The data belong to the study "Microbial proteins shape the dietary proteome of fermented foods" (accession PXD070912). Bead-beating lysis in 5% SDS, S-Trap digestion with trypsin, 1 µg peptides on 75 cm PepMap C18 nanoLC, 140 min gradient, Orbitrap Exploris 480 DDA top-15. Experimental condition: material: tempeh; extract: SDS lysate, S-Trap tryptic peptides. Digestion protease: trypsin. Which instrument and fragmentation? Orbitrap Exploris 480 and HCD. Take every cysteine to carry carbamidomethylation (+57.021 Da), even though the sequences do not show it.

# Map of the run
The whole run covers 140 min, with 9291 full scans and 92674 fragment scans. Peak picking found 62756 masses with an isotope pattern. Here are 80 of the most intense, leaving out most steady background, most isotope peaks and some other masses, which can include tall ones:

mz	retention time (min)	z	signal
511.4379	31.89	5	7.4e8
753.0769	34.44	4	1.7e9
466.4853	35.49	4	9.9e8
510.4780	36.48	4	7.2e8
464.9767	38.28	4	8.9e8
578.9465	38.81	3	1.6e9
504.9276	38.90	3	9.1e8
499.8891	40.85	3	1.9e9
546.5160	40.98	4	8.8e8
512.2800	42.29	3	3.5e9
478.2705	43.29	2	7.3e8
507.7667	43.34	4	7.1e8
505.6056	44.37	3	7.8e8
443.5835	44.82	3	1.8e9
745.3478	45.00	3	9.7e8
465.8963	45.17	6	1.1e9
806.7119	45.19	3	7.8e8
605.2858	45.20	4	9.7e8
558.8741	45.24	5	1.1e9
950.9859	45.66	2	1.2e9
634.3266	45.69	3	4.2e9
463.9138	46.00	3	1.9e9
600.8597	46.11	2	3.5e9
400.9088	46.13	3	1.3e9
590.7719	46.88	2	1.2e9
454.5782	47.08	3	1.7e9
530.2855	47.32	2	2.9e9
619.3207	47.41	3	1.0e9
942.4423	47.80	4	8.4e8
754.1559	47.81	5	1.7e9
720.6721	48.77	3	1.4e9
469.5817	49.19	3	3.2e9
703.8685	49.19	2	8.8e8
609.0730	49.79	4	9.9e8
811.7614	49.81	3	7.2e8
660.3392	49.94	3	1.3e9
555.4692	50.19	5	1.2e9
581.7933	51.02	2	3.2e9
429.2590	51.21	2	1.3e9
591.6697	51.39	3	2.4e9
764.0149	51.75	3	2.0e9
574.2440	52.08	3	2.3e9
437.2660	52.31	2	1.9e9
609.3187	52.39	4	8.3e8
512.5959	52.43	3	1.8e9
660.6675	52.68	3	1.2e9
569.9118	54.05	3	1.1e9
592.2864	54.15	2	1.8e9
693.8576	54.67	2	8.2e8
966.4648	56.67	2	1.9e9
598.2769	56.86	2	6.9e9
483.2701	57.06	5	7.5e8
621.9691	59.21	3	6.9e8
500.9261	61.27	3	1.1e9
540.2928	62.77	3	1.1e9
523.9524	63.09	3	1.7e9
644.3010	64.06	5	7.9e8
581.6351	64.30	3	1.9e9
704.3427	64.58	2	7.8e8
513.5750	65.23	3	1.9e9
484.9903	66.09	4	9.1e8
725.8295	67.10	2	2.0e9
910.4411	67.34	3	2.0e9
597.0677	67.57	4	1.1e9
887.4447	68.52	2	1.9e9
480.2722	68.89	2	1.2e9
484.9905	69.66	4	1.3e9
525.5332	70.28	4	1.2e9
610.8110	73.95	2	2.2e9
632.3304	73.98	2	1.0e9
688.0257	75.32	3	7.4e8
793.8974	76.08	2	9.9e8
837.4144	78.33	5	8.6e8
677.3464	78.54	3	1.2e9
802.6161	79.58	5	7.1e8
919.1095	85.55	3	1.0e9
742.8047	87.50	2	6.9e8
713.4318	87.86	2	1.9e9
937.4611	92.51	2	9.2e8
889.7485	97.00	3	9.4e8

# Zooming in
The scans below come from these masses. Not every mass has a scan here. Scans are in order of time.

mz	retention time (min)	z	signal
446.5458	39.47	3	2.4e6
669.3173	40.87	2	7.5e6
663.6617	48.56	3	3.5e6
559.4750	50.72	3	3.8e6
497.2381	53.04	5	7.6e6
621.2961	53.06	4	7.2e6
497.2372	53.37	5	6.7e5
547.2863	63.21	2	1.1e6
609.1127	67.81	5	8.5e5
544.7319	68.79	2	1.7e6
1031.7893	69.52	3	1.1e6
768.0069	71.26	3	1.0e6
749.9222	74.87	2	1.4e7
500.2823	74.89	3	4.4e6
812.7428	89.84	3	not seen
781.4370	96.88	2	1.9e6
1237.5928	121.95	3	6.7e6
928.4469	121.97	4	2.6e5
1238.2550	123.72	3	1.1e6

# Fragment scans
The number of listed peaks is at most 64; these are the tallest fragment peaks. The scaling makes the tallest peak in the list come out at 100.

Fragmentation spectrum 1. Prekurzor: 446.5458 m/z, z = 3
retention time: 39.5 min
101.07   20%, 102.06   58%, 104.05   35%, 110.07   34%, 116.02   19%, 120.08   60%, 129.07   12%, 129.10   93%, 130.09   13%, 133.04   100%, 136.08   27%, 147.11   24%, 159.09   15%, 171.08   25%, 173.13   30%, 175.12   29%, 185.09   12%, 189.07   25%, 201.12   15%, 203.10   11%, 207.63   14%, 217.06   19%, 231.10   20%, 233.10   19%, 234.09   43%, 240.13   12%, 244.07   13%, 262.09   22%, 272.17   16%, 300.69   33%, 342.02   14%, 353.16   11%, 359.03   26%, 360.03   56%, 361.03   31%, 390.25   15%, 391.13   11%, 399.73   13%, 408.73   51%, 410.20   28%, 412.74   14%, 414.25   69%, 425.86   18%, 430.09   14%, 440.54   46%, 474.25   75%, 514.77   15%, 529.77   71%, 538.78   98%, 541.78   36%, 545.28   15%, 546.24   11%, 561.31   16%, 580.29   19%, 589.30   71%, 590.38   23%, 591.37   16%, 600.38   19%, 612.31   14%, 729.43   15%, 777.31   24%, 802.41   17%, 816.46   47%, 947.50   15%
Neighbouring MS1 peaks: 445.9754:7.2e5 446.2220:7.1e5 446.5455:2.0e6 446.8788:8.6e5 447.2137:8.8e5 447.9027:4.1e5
Peak identities:
  147.11 y(1) +K
  600.38 y(5)
  300.69 y(5) 2+
  729.43 y(6) +E
  816.46 y(7) +S
  408.73 y(7) 2+
  947.50 y(8) +M
  474.25 y(8) 2+
  538.78 y(9) 2+ +E
  589.30 y(10) 2+ +T
  262.09 b(2) +CT
  391.13 b(3) +E
  129.10 y(1)-H2O
  130.09 y(1)-NH3
  399.73 y(7)-H2O 2+
  529.77 y(9)-H2O 2+
  580.29 y(10)-H2O 2+
  244.07 b(2)-H2O
  133.04 a(1)
  234.09 a(2)
  440.54 precursor-H2O 3+
  185.09 SP internal
  203.10 TE-CO internal
  231.10 TE internal
  102.06 imm. E
  104.05 imm. M
Proposed sequence: CTEMSELRSPK 0.99

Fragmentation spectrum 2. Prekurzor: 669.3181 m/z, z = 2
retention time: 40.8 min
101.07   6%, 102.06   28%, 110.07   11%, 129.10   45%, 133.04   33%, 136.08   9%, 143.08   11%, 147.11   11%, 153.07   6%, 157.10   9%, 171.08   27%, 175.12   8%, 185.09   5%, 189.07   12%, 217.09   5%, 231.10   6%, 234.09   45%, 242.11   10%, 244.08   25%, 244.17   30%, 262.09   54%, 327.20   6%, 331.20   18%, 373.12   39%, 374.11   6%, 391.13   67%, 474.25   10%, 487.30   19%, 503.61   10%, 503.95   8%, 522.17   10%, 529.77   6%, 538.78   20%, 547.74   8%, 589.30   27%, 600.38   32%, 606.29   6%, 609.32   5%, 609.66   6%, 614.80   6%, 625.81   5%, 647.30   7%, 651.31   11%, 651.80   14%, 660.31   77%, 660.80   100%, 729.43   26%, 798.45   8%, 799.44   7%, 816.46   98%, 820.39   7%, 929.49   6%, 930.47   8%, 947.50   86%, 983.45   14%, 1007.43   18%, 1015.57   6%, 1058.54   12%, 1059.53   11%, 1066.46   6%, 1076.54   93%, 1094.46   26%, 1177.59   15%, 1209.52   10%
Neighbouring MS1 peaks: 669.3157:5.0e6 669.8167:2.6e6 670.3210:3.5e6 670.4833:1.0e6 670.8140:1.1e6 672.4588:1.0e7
The same neutral mass as scan 1, at another charge. Recurring here: scan 1's y(1), y(5), y(6), y(7), y(8), y(8) 2+, y(9) 2+ and y(10) 2+.
Peak identities:
  147.11 y(1) +K
  244.17 y(2) +P
  331.20 y(3) +S
  487.30 y(4) +R
  600.38 y(5) +L
  729.43 y(6) +E
  816.46 y(7) +S
  947.50 y(8) +M
  474.25 y(8) 2+
  1076.54 y(9) +E
  538.78 y(9) 2+
  1177.59 y(10) +T
  589.30 y(10) 2+
  262.09 b(2) +CT
  391.13 b(3) +E
  522.17 b(4) +M
  1007.43 b(8)
  1094.46 b(9) +S
  547.74 b(9) 2+
  129.10 y(1)-H2O
  798.45 y(7)-H2O
  929.49 y(8)-H2O
  930.47 y(8)-NH3
  1058.54 y(9)-H2O
  529.77 y(9)-H2O 2+
  244.08 b(2)-H2O
  373.12 b(3)-H2O
  133.04 a(1)
  234.09 a(2)
  1066.46 a(9)
  660.31 precursor-H2O 2+
  660.80 precursor-NH3 2+
  157.10 SP-CO internal
  185.09 SP internal
  231.10 TE internal
  102.06 imm. E
Proposed sequence: CTEMSELRSPK 0.99

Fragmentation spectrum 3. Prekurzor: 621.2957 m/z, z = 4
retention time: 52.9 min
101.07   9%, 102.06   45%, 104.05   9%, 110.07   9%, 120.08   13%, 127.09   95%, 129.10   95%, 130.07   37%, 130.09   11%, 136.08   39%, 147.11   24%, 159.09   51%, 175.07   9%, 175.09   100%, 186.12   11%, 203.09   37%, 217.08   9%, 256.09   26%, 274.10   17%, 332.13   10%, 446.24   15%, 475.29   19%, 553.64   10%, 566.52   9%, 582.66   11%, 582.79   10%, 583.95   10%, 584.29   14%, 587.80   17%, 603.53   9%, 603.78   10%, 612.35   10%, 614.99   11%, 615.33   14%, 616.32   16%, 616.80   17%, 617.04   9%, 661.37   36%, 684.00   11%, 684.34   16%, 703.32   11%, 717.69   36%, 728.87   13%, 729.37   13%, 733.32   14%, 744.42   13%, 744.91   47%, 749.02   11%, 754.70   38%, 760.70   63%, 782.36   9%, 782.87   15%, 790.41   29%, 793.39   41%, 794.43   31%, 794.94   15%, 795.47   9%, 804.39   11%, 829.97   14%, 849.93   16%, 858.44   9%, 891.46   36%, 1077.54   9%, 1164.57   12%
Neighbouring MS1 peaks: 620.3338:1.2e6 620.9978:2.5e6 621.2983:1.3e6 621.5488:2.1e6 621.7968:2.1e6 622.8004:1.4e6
Peak identities:
  147.11 y(1) +K
  475.29 y(4) +AKE
  661.37 y(5) +W
  790.41 y(6) +E
  891.46 y(7) +T
  446.24 y(7) 2+
  1077.54 y(8) +W
  1164.57 y(9) +S
  582.79 y(9) 2+
  782.87 y(13) 2+
  583.95 y(15) 3+ +GK
  684.00 y(18) 3+ +GKD
  717.69 y(19) 3+ +T
  760.70 y(20) 3+ +E
  804.39 y(21) 3+ +M
  603.53 y(21) 4+
  203.09 b(2) +AM
  332.13 b(3) +E
  733.32 b(7)
  703.32 b(14) 2+
  129.10 y(1)-H2O
  130.09 y(1)-NH3
  175.09 a(2)
  617.04 precursor-NH3 4+
  186.12 GK internal
  217.08 ES internal
  102.06 imm. E
  104.05 imm. M
  159.09 imm. W
  584.29 y(15) 3+ 13C
  603.78 y(21) 4+ 13C
  684.34 y(18) 3+ 13C
Proposed sequence: AMETGKDGKEAAESWTEWAKEK 0.99

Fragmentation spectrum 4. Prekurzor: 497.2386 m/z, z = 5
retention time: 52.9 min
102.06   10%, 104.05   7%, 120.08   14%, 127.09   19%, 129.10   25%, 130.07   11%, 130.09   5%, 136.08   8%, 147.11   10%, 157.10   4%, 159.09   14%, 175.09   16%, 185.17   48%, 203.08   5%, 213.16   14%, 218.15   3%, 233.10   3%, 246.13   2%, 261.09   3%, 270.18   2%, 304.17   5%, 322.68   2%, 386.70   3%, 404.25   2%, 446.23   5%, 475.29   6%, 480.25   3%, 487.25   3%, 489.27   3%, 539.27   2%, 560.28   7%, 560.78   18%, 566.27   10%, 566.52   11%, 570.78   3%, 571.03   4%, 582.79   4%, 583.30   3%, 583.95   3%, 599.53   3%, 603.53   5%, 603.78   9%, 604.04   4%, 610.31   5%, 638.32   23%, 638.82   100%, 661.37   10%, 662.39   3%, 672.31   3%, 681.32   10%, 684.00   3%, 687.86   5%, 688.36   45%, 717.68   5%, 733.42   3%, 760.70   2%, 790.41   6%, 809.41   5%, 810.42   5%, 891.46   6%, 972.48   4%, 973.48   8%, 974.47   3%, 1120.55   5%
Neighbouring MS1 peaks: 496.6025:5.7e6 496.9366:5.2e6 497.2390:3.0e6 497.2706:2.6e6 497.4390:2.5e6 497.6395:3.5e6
Same neutral mass as scan 3, at another charge and at about the same time. The peaks in common include that scan's y(6), y(7), y(7) 2+, y(9) 2+, y(15) 3+, y(18) 3+, y(19) 3+ and y(20) 3+.
Peak identities:
  147.11 y(1) +K
  404.25 y(3) +KE
  475.29 y(4) +A
  661.37 y(5) +W
  790.41 y(6) +E
  891.46 y(7) +T
  446.23 y(7) 2+
  539.27 y(8) 2+ +W
  582.79 y(9) 2+ +S
  583.95 y(15) 3+
  684.00 y(18) 3+ +GKD
  717.68 y(19) 3+ +T
  760.70 y(20) 3+ +E
  203.08 b(2) +AM
  129.10 y(1)-H2O
  130.09 y(1)-NH3
  322.68 y(5)-NH3 2+
  386.70 y(6)-H2O 2+
  175.09 a(2)
  102.06 imm. E
  104.05 imm. M
  159.09 imm. W
Proposed sequence: AMETGKDGKEAAESWTEWAKEK 0.99
Probably mixed in: IVGVFYKGNEYAK (3+, m/z 496.60): b(2) 213.16, y(2) 218.15, b(3) 270.18, y(6) 681.32, y(7) 809.41, y(8) 972.48

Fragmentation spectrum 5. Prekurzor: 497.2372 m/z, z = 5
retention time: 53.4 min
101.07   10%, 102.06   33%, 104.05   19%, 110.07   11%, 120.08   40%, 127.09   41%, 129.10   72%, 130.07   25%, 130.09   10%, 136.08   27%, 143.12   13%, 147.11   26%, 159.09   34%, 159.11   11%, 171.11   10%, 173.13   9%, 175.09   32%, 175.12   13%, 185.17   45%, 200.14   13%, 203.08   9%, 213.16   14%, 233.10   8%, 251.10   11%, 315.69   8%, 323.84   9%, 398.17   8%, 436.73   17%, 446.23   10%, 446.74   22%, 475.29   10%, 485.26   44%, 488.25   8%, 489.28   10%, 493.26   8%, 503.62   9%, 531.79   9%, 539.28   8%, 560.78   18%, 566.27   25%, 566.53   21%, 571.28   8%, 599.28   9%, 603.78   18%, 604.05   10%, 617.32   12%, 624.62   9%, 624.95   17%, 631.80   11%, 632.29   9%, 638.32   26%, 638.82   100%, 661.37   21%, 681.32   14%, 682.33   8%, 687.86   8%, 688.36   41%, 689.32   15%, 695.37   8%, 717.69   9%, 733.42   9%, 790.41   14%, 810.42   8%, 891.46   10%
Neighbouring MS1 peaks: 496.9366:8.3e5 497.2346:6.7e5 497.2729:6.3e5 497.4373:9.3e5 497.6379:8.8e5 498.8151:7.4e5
Same neutral mass as scan 3, in a different charge state and at about the same time. The peaks in common include scan 3's b(2), y(1), y(4), y(5), y(6), y(7), y(7) 2+ and y(19) 3+.
Peak identities:
  147.11 y(1) +K
  475.29 y(4) +AKE
  661.37 y(5) +W
  790.41 y(6) +E
  891.46 y(7) +T
  446.23 y(7) 2+
  539.28 y(8) 2+ +W
  717.69 y(19) 3+
  203.08 b(2) +AM
  129.10 y(1)-H2O
  130.09 y(1)-NH3
  175.09 a(2)
  102.06 imm. E
  104.05 imm. M
  159.09 imm. W
Proposed sequence: AMETGKDGKEAAESWTEWAKEK 0.90

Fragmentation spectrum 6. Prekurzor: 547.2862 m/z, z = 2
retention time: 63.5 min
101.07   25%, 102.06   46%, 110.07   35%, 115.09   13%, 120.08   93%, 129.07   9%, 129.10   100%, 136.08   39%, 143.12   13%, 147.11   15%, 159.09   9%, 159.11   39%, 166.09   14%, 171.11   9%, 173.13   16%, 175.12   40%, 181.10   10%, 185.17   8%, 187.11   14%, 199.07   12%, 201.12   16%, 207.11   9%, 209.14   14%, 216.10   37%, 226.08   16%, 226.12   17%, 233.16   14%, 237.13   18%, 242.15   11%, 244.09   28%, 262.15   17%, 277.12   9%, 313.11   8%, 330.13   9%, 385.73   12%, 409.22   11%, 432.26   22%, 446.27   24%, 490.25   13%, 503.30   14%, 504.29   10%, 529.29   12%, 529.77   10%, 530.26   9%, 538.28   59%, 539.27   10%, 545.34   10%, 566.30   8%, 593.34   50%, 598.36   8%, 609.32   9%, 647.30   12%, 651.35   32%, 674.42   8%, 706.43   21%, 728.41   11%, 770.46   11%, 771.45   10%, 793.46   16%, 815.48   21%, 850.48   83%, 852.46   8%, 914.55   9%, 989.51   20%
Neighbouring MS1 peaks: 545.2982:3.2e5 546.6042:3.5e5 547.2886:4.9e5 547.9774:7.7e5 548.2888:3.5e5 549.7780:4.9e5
Peak identities:
  175.12 y(1) +R
  262.15 y(2) +S
  446.27 y(4) +AI
  593.34 y(5) +F
  706.43 y(6) +I
  793.46 y(7) +S
  850.48 y(8) +G
  244.09 b(2) +NE
  226.08 b(2)-H2O
  216.10 a(2)
  538.28 precursor-H2O 2+
  102.06 imm. E
  120.08 imm. F
Proposed sequence: NEGSIFAISR 0.99

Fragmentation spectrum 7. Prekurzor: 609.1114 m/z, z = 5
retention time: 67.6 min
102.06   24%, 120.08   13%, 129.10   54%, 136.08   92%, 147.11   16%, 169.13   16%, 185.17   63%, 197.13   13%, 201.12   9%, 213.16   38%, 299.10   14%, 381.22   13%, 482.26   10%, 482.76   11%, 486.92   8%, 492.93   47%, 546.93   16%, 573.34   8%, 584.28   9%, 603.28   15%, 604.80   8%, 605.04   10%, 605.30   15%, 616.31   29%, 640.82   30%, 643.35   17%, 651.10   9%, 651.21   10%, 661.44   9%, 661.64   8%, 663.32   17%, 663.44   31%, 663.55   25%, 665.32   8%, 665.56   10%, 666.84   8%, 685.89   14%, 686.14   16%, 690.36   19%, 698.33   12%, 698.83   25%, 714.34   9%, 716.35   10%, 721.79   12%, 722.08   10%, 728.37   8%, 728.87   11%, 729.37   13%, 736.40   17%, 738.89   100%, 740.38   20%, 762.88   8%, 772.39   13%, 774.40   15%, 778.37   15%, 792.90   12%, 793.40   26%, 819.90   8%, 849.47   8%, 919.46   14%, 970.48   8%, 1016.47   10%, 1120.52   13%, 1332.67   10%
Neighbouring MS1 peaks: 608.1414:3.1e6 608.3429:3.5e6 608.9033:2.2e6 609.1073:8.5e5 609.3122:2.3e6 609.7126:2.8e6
Peak identities:
  147.11 y(1) +K
  584.28 y(10) 2+
  640.82 y(11) 2+ +L
  690.36 y(12) 2+ +V
  738.89 y(13) 2+ +P
  492.93 y(13) 3+
  774.40 y(14) 2+ +A
  213.16 b(2) +VI
  129.10 y(1)-H2O
  185.17 a(2)
  136.08 imm. Y
Proposed sequence: VIIMNHPGQIGNGYAPVLDCHTSHIAVK 0.90

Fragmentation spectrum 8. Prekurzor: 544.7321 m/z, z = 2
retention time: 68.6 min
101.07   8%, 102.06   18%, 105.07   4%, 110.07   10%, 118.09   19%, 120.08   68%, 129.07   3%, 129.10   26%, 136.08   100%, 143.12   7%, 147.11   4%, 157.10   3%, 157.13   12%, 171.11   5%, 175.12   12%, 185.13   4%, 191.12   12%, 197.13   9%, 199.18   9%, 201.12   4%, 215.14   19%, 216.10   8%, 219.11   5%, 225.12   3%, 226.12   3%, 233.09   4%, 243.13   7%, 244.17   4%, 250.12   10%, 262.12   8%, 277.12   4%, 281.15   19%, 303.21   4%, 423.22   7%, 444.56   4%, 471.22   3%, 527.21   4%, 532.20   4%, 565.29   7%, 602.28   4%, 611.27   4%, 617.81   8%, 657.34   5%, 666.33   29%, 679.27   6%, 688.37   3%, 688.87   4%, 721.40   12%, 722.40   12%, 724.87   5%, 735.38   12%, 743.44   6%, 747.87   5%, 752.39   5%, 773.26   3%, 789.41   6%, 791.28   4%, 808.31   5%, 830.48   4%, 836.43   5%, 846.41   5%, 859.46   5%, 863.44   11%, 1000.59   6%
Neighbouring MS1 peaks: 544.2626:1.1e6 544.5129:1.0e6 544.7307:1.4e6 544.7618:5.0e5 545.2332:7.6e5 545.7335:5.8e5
Peak identities:
  118.09 y(1) +V
  281.15 y(2) +Y
  216.10 b(2) +SQ
  532.20 b(5) +SDN
  679.27 b(6) +F
  808.31 b(7) +E
  791.28 b(7)-NH3
  101.07 imm. Q
  102.06 imm. E
  120.08 imm. F
  136.08 imm. Y
Proposed sequence: SQSDNFEYV 0.70

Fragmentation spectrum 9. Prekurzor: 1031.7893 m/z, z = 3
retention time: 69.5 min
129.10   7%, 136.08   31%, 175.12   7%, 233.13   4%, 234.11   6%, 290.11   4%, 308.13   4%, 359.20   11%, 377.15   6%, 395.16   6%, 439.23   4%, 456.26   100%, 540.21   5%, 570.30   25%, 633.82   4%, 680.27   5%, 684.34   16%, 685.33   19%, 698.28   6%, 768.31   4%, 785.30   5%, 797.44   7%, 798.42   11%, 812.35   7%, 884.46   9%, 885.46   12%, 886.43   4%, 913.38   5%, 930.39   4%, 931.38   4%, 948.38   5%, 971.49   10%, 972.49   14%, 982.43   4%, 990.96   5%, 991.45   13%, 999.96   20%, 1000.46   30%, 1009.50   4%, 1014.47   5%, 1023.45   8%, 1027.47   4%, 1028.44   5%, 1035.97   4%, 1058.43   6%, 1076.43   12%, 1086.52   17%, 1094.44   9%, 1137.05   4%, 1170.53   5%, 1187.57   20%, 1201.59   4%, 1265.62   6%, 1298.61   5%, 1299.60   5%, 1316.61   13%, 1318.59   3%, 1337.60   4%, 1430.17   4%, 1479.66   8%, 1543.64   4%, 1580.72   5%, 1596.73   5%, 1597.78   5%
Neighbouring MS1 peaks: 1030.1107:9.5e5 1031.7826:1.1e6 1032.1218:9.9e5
Peak identities:
  175.12 y(1) +R
  359.20 y(3) +PS
  456.26 y(4) +P
  570.30 y(5) +N
  684.34 y(6) +N
  797.44 y(7) +I
  884.46 y(8) +S
  971.49 y(9) +S
  1086.52 y(10) +N[+0.9840]
  1187.57 y(11) +T
  1316.61 y(12) +E
  1479.66 y(13) +Y
  1580.72 y(14) +T
  999.96 y(18) 2+
  308.13 b(3) +GSY
  395.16 b(4) +S
  1094.44 b(11)
  439.23 y(4)-NH3
  1298.61 y(12)-H2O
  990.96 y(18)-H2O 2+
  991.45 y(18)-NH3 2+
  290.11 b(3)-H2O
  377.15 b(4)-H2O
  540.21 b(5)-H2O
  698.28 b(7)-H2O
  785.30 b(8)-H2O
  948.38 b(9)-H2O
  1076.43 b(11)-H2O
  136.08 imm. Y
  1000.46 y(18) 2+ 13C
  1299.60 y(12)-H2O 13C
Proposed sequence: GSYSYGTSYGAPYGTTYETN[+0.9840]SSINNPPSR at M+1 0.70; alternatively GSYSYGTSYGAPYGTTYETNSSIN[+0.9840]NPPSR at M+1 0.20

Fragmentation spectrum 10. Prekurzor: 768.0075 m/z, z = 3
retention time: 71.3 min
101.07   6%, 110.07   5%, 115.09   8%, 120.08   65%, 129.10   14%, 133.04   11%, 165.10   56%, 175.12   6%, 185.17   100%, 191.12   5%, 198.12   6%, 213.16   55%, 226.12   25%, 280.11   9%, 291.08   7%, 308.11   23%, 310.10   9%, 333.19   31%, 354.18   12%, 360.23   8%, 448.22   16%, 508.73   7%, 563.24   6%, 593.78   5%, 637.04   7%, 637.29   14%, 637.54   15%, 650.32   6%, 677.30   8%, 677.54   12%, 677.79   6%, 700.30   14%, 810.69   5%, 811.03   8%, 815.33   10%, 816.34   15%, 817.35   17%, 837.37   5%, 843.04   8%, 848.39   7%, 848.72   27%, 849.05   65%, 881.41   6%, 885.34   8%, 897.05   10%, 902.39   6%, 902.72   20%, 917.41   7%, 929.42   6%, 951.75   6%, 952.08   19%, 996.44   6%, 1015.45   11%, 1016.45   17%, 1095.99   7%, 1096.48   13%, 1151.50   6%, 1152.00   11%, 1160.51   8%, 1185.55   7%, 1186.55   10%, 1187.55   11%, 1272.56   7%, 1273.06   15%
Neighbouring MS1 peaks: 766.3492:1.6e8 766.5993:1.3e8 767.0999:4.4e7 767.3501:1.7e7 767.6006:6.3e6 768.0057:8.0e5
Peak identities:
  885.34 y(7)
  917.41 b(9)
  129.10 y(1)-H2O
  133.04 imm. C(cam)
Proposed sequence: TSDAKDPMAIASDLGYDENCK at M+1 0.60

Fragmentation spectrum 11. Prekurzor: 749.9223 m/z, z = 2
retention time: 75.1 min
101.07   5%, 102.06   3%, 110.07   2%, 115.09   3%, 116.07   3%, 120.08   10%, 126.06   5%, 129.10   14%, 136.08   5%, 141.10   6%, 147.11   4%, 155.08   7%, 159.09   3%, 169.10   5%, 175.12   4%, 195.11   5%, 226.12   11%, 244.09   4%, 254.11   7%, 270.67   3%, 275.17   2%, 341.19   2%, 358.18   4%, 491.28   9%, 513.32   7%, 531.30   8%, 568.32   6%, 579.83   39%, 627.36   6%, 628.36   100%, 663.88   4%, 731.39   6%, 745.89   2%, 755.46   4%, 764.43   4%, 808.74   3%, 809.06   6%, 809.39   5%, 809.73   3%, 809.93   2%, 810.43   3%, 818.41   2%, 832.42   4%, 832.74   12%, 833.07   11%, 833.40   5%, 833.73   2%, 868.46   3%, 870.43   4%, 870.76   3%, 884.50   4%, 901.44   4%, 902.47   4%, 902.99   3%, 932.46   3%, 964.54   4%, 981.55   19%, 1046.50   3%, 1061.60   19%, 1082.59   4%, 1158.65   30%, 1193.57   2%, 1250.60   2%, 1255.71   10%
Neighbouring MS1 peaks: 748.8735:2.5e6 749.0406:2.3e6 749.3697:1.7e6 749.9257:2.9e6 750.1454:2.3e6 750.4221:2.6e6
Peak identities:
  147.11 y(1) +K
  275.17 y(2) +Q
  764.43 y(7)
  964.54 y(9) +SL
  1061.60 y(10) +P
  531.30 y(10) 2+
  1158.65 y(11) +P
  579.83 y(11) 2+
  1255.71 y(12) +P
  628.36 y(12) 2+
  663.88 y(13) 2+ +A
  341.19 b(4)
  129.10 y(1)-H2O
  155.08 b(2)-H2O
  226.12 b(3)-H2O
  141.10 AP-CO internal
  169.10 AP internal
  195.11 PP internal
  101.07 imm. Q
  120.08 imm. F
Proposed sequence: ATAPPPSLSAAFLQK 0.99
Probably mixed in: SRNPIYSNNFGKFFEITPEKNPQLR (4+, m/z 749.89): y(1) 175.12, b(3) 358.18, y(4) 513.32, b(5) 568.32, y(5) 627.36, b(6) 731.39, b(7) 818.41, y(7) 884.50, b(8) 932.46, y(8) 981.55, b(9) 1046.50, y(9) 1082.59, b(10) 1193.57, b(11) 1250.60

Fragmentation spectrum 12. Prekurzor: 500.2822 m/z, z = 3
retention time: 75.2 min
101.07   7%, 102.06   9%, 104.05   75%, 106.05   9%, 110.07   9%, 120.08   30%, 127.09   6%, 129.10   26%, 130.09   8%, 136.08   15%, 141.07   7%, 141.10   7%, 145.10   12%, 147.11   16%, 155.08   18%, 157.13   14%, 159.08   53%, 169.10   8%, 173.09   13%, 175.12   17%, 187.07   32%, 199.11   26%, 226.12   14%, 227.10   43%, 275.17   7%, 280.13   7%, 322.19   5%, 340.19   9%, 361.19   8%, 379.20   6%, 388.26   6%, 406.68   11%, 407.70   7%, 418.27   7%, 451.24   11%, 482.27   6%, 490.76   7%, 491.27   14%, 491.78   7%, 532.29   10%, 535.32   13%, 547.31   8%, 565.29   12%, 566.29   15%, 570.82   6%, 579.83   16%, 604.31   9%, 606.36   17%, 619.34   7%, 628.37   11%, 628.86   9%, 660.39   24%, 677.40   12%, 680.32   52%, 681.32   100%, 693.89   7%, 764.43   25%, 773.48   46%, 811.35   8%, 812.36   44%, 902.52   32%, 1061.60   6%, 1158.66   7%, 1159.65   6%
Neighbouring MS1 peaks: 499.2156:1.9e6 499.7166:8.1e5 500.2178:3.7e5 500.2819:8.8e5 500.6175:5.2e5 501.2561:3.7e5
The same neutral mass as scan 11, at another charge and at about the same time. Shared peaks include scan 11's y(1), y(2), y(7), y(10), y(11) and y(11) 2+.
Peak identities:
  147.11 y(1) +K
  275.17 y(2) +Q
  388.26 y(3) +L
  535.32 y(4) +F
  606.36 y(5) +A
  677.40 y(6) +A
  764.43 y(7) +S
  1061.60 y(10) +PSL
  1158.66 y(11) +P
  579.83 y(11) 2+
  173.09 b(2) +AT
  129.10 y(1)-H2O
  130.09 y(1)-NH3
  570.82 y(11)-H2O 2+
  155.08 b(2)-H2O
  226.12 b(3)-H2O
  604.31 b(7)-H2O
  145.10 a(2)
  379.20 PPPS internal
  101.07 imm. Q
  120.08 imm. F
Proposed sequence: ATAPPPSLSAAFLQK 0.99

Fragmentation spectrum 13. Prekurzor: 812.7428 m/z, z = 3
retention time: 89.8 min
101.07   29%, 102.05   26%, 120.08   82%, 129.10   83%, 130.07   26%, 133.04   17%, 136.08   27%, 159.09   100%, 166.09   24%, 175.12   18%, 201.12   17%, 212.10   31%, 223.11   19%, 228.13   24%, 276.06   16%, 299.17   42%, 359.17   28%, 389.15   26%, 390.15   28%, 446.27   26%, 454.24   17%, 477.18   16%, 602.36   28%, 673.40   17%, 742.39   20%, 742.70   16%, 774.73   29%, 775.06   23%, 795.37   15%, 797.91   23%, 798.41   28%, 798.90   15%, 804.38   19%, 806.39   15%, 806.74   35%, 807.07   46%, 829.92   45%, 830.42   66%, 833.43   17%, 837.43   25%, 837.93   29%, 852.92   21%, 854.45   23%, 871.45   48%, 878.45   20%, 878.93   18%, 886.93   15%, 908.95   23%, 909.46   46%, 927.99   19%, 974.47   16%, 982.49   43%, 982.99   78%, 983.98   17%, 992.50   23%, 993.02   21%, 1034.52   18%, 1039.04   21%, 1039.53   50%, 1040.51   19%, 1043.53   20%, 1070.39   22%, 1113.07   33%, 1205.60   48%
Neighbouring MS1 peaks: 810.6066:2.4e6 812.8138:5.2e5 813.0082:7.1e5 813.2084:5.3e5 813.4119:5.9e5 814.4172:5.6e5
Peak identities:
  175.12 y(1) +R
  837.43 y(13) 2+
  909.46 y(15) 2+ +GS
  982.99 y(16) 2+ +F
  1039.53 y(17) 2+ +L
  1113.07 y(18) 2+ +F
  774.73 y(19) 3+ +P
  212.10 b(2) +NP
  359.17 b(3) +F
  974.47 y(16)-NH3 2+
  806.74 precursor-H2O 3+
  807.07 precursor-NH3 3+
  101.07 imm. Q
  102.05 imm. E
  120.08 imm. F
  136.08 imm. Y
  837.93 y(13) 2+ 13C
Proposed sequence: NPFLFGSNRFETLFKN[+0.9840]QYGR 0.20; alternatively NPFLFGSN[+0.9840]RFETLFKNQYGR 0.15
These differ only in where the modification sits.

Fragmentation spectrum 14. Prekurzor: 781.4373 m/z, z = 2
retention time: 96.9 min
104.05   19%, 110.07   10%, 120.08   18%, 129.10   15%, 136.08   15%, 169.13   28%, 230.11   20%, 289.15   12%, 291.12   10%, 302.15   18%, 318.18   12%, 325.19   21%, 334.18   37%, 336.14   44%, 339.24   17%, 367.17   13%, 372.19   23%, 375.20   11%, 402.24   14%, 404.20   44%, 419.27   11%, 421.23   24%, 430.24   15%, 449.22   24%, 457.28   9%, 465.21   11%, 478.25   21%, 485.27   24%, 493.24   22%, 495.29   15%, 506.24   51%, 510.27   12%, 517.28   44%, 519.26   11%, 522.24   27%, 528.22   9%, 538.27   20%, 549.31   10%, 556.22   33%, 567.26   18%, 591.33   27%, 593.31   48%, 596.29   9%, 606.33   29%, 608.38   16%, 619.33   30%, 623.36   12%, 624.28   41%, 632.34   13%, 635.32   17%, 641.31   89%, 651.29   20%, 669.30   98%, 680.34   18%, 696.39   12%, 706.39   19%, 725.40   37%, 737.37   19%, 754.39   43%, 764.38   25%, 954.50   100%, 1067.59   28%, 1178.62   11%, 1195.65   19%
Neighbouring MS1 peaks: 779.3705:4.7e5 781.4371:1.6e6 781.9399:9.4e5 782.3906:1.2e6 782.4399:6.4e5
Peak identities:
  230.11 y(2) +PN
  367.17 y(3) +H
  954.50 y(8)
  1067.59 y(9) +L
  1195.65 y(10) +Q
  696.39 y(12) 2+ +PV
  495.29 b(5)
  608.38 b(6) +L
  1178.62 y(10)-NH3
  110.07 imm. H
  136.08 imm. Y
Proposed sequence: LGPVQLPYTLLHPN 0.85

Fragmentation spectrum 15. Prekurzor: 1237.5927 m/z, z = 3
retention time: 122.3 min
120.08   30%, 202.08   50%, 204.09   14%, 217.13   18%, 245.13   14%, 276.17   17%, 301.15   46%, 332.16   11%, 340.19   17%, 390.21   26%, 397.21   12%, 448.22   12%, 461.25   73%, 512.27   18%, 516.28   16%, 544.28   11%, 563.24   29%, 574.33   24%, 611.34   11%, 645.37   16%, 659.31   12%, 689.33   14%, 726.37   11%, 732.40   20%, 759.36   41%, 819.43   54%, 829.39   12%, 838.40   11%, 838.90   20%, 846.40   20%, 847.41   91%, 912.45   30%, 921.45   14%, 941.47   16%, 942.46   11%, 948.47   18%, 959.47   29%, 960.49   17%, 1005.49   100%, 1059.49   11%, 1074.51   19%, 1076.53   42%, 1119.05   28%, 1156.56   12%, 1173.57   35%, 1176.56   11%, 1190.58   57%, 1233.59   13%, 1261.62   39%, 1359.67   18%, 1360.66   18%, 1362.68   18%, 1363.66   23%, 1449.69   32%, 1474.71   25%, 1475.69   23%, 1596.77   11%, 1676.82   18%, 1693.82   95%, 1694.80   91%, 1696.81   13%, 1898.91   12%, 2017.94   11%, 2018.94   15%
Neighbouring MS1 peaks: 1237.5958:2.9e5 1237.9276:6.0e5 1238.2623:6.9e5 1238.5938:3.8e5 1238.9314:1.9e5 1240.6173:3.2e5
Peak identities:
  276.17 y(2) +TR
  390.21 y(3) +N
  461.25 y(4) +A
  574.33 y(5) +I
  645.37 y(6) +A
  732.40 y(7) +S
  819.43 y(8) +S
  948.47 y(9) +E
  1005.49 y(10) +G
  1076.53 y(11) +A
  1190.58 y(12) +N
  1261.62 y(13) +A
  1362.68 y(14) +T
  1449.69 y(15) +S
  1596.77 y(16) +F
  1693.82 y(17) +P
  847.41 y(17) 2+
  1119.05 y(22) 2+
  1176.56 y(23) 2+ +D
  202.08 b(2) +SN
  301.15 b(3) +V
  448.22 b(4) +F
  563.24 b(5) +D
  759.36 b(7) +PV
  846.40 b(8) +S
  959.47 b(9) +L
  1074.51 b(10) +D
  1173.57 b(11) +V
  1359.67 b(12) +W
  1474.71 b(13) +D
  2017.94 b(18)
  1059.49 y(11)-NH3
  838.40 y(17)-H2O 2+
  838.90 y(17)-NH3 2+
  912.45 y(18)-NH3 2+
  1696.81 y(32)-H2O 2+
  941.47 b(9)-H2O
  942.46 b(9)-NH3
  1156.56 b(11)-NH3
  217.13 FP-CO internal
  245.13 FP internal
  332.16 PFS internal
  340.19 PLE internal
  397.21 PLEG internal
  512.27 PVSLD internal
  544.28 PLEGF internal
  611.34 PVSLDV internal
  120.08 imm. F
  2018.94 b(18) 13C
Proposed sequence: SNVFDPVSLDVWDPLEGFPFSTANAGESSAIANTR 0.99

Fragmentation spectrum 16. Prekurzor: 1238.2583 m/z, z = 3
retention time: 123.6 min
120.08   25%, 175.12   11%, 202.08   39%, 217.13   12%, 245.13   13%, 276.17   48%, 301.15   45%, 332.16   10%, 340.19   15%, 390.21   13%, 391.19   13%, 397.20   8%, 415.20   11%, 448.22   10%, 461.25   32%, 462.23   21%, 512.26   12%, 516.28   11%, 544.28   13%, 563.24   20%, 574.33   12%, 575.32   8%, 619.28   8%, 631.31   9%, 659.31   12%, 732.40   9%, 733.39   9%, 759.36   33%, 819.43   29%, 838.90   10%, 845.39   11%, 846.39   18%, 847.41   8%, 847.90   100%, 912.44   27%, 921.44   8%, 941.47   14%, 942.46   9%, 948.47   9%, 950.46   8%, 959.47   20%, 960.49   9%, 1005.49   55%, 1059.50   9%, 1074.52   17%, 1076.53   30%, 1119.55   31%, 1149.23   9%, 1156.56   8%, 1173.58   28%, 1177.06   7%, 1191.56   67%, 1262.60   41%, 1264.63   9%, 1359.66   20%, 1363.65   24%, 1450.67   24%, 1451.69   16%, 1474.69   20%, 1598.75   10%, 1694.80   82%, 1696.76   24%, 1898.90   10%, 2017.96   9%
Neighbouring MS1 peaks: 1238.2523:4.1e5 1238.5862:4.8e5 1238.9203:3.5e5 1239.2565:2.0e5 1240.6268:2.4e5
Peak identities:
  175.12 y(1) +R
  276.17 y(2) +T
  390.21 y(3) +N
  461.25 y(4) +A
  574.33 y(5) +I
  732.40 y(7) +SA
  819.43 y(8) +S
  948.47 y(9) +E
  1005.49 y(10) +G
  1076.53 y(11) +A
  1191.56 y(12) +N[+0.9840]
  1262.60 y(13) +A
  1363.65 y(14) +T
  1450.67 y(15) +S
  1694.80 y(17) +PF
  847.90 y(17) 2+
  921.44 y(18) 2+ +F
  1898.90 y(19) +G
  1119.55 y(22) 2+ +PLE
  1177.06 y(23) 2+ +D
  202.08 b(2) +SN
  301.15 b(3) +V
  448.22 b(4) +F
  563.24 b(5) +D
  759.36 b(7) +PV
  846.39 b(8) +S
  959.47 b(9) +L
  1074.52 b(10) +D
  1173.58 b(11) +V
  1359.66 b(12) +W
  1474.69 b(13) +D
  2017.96 b(18)
  1059.50 y(11)-NH3
  838.90 y(17)-H2O 2+
  912.44 y(18)-H2O 2+
  941.47 b(9)-H2O
  942.46 b(9)-NH3
  1156.56 b(11)-NH3
  217.13 FP-CO internal
  245.13 FP internal
  332.16 PFS internal
  340.19 PLE internal
  120.08 imm. F
Proposed sequence: SNVFDPVSLDVWDPLEGFPFSTAN[+0.9840]AGESSAIANTR at M+1 0.90

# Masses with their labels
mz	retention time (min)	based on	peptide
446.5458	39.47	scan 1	CTEMSELRSPK
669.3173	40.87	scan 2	CTEMSELRSPK
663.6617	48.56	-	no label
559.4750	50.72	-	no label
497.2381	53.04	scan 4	AMETGKDGKEAAESWTEWAKEK
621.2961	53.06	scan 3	AMETGKDGKEAAESWTEWAKEK
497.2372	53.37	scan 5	AMETGKDGKEAAESWTEWAKEK
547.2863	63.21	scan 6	NEGSIFAISR
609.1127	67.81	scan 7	VIIMNHPGQIGNGYAPVLDCHTSHIAVK
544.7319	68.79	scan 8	SQSDNFEYV (uncertain)
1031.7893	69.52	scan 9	GSYSYGTSYGAPYGTTYETN[+0.9840]SSINNPPSR at M+1 (uncertain)
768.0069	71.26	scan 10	TSDAKDPMAIASDLGYDENCK at M+1 (uncertain)
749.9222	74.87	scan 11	ATAPPPSLSAAFLQK
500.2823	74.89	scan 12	ATAPPPSLSAAFLQK
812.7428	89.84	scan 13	NPFLFGSNRFETLFKN[+0.9840]QYGR (only a guess)
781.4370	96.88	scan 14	LGPVQLPYTLLHPN
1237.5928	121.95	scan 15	SNVFDPVSLDVWDPLEGFPFSTANAGESSAIANTR
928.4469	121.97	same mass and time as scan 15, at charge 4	SNVFDPVSLDVWDPLEGFPFSTANAGESSAIANTR
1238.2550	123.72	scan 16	SNVFDPVSLDVWDPLEGFPFSTAN[+0.9840]AGESSAIANTR at M+1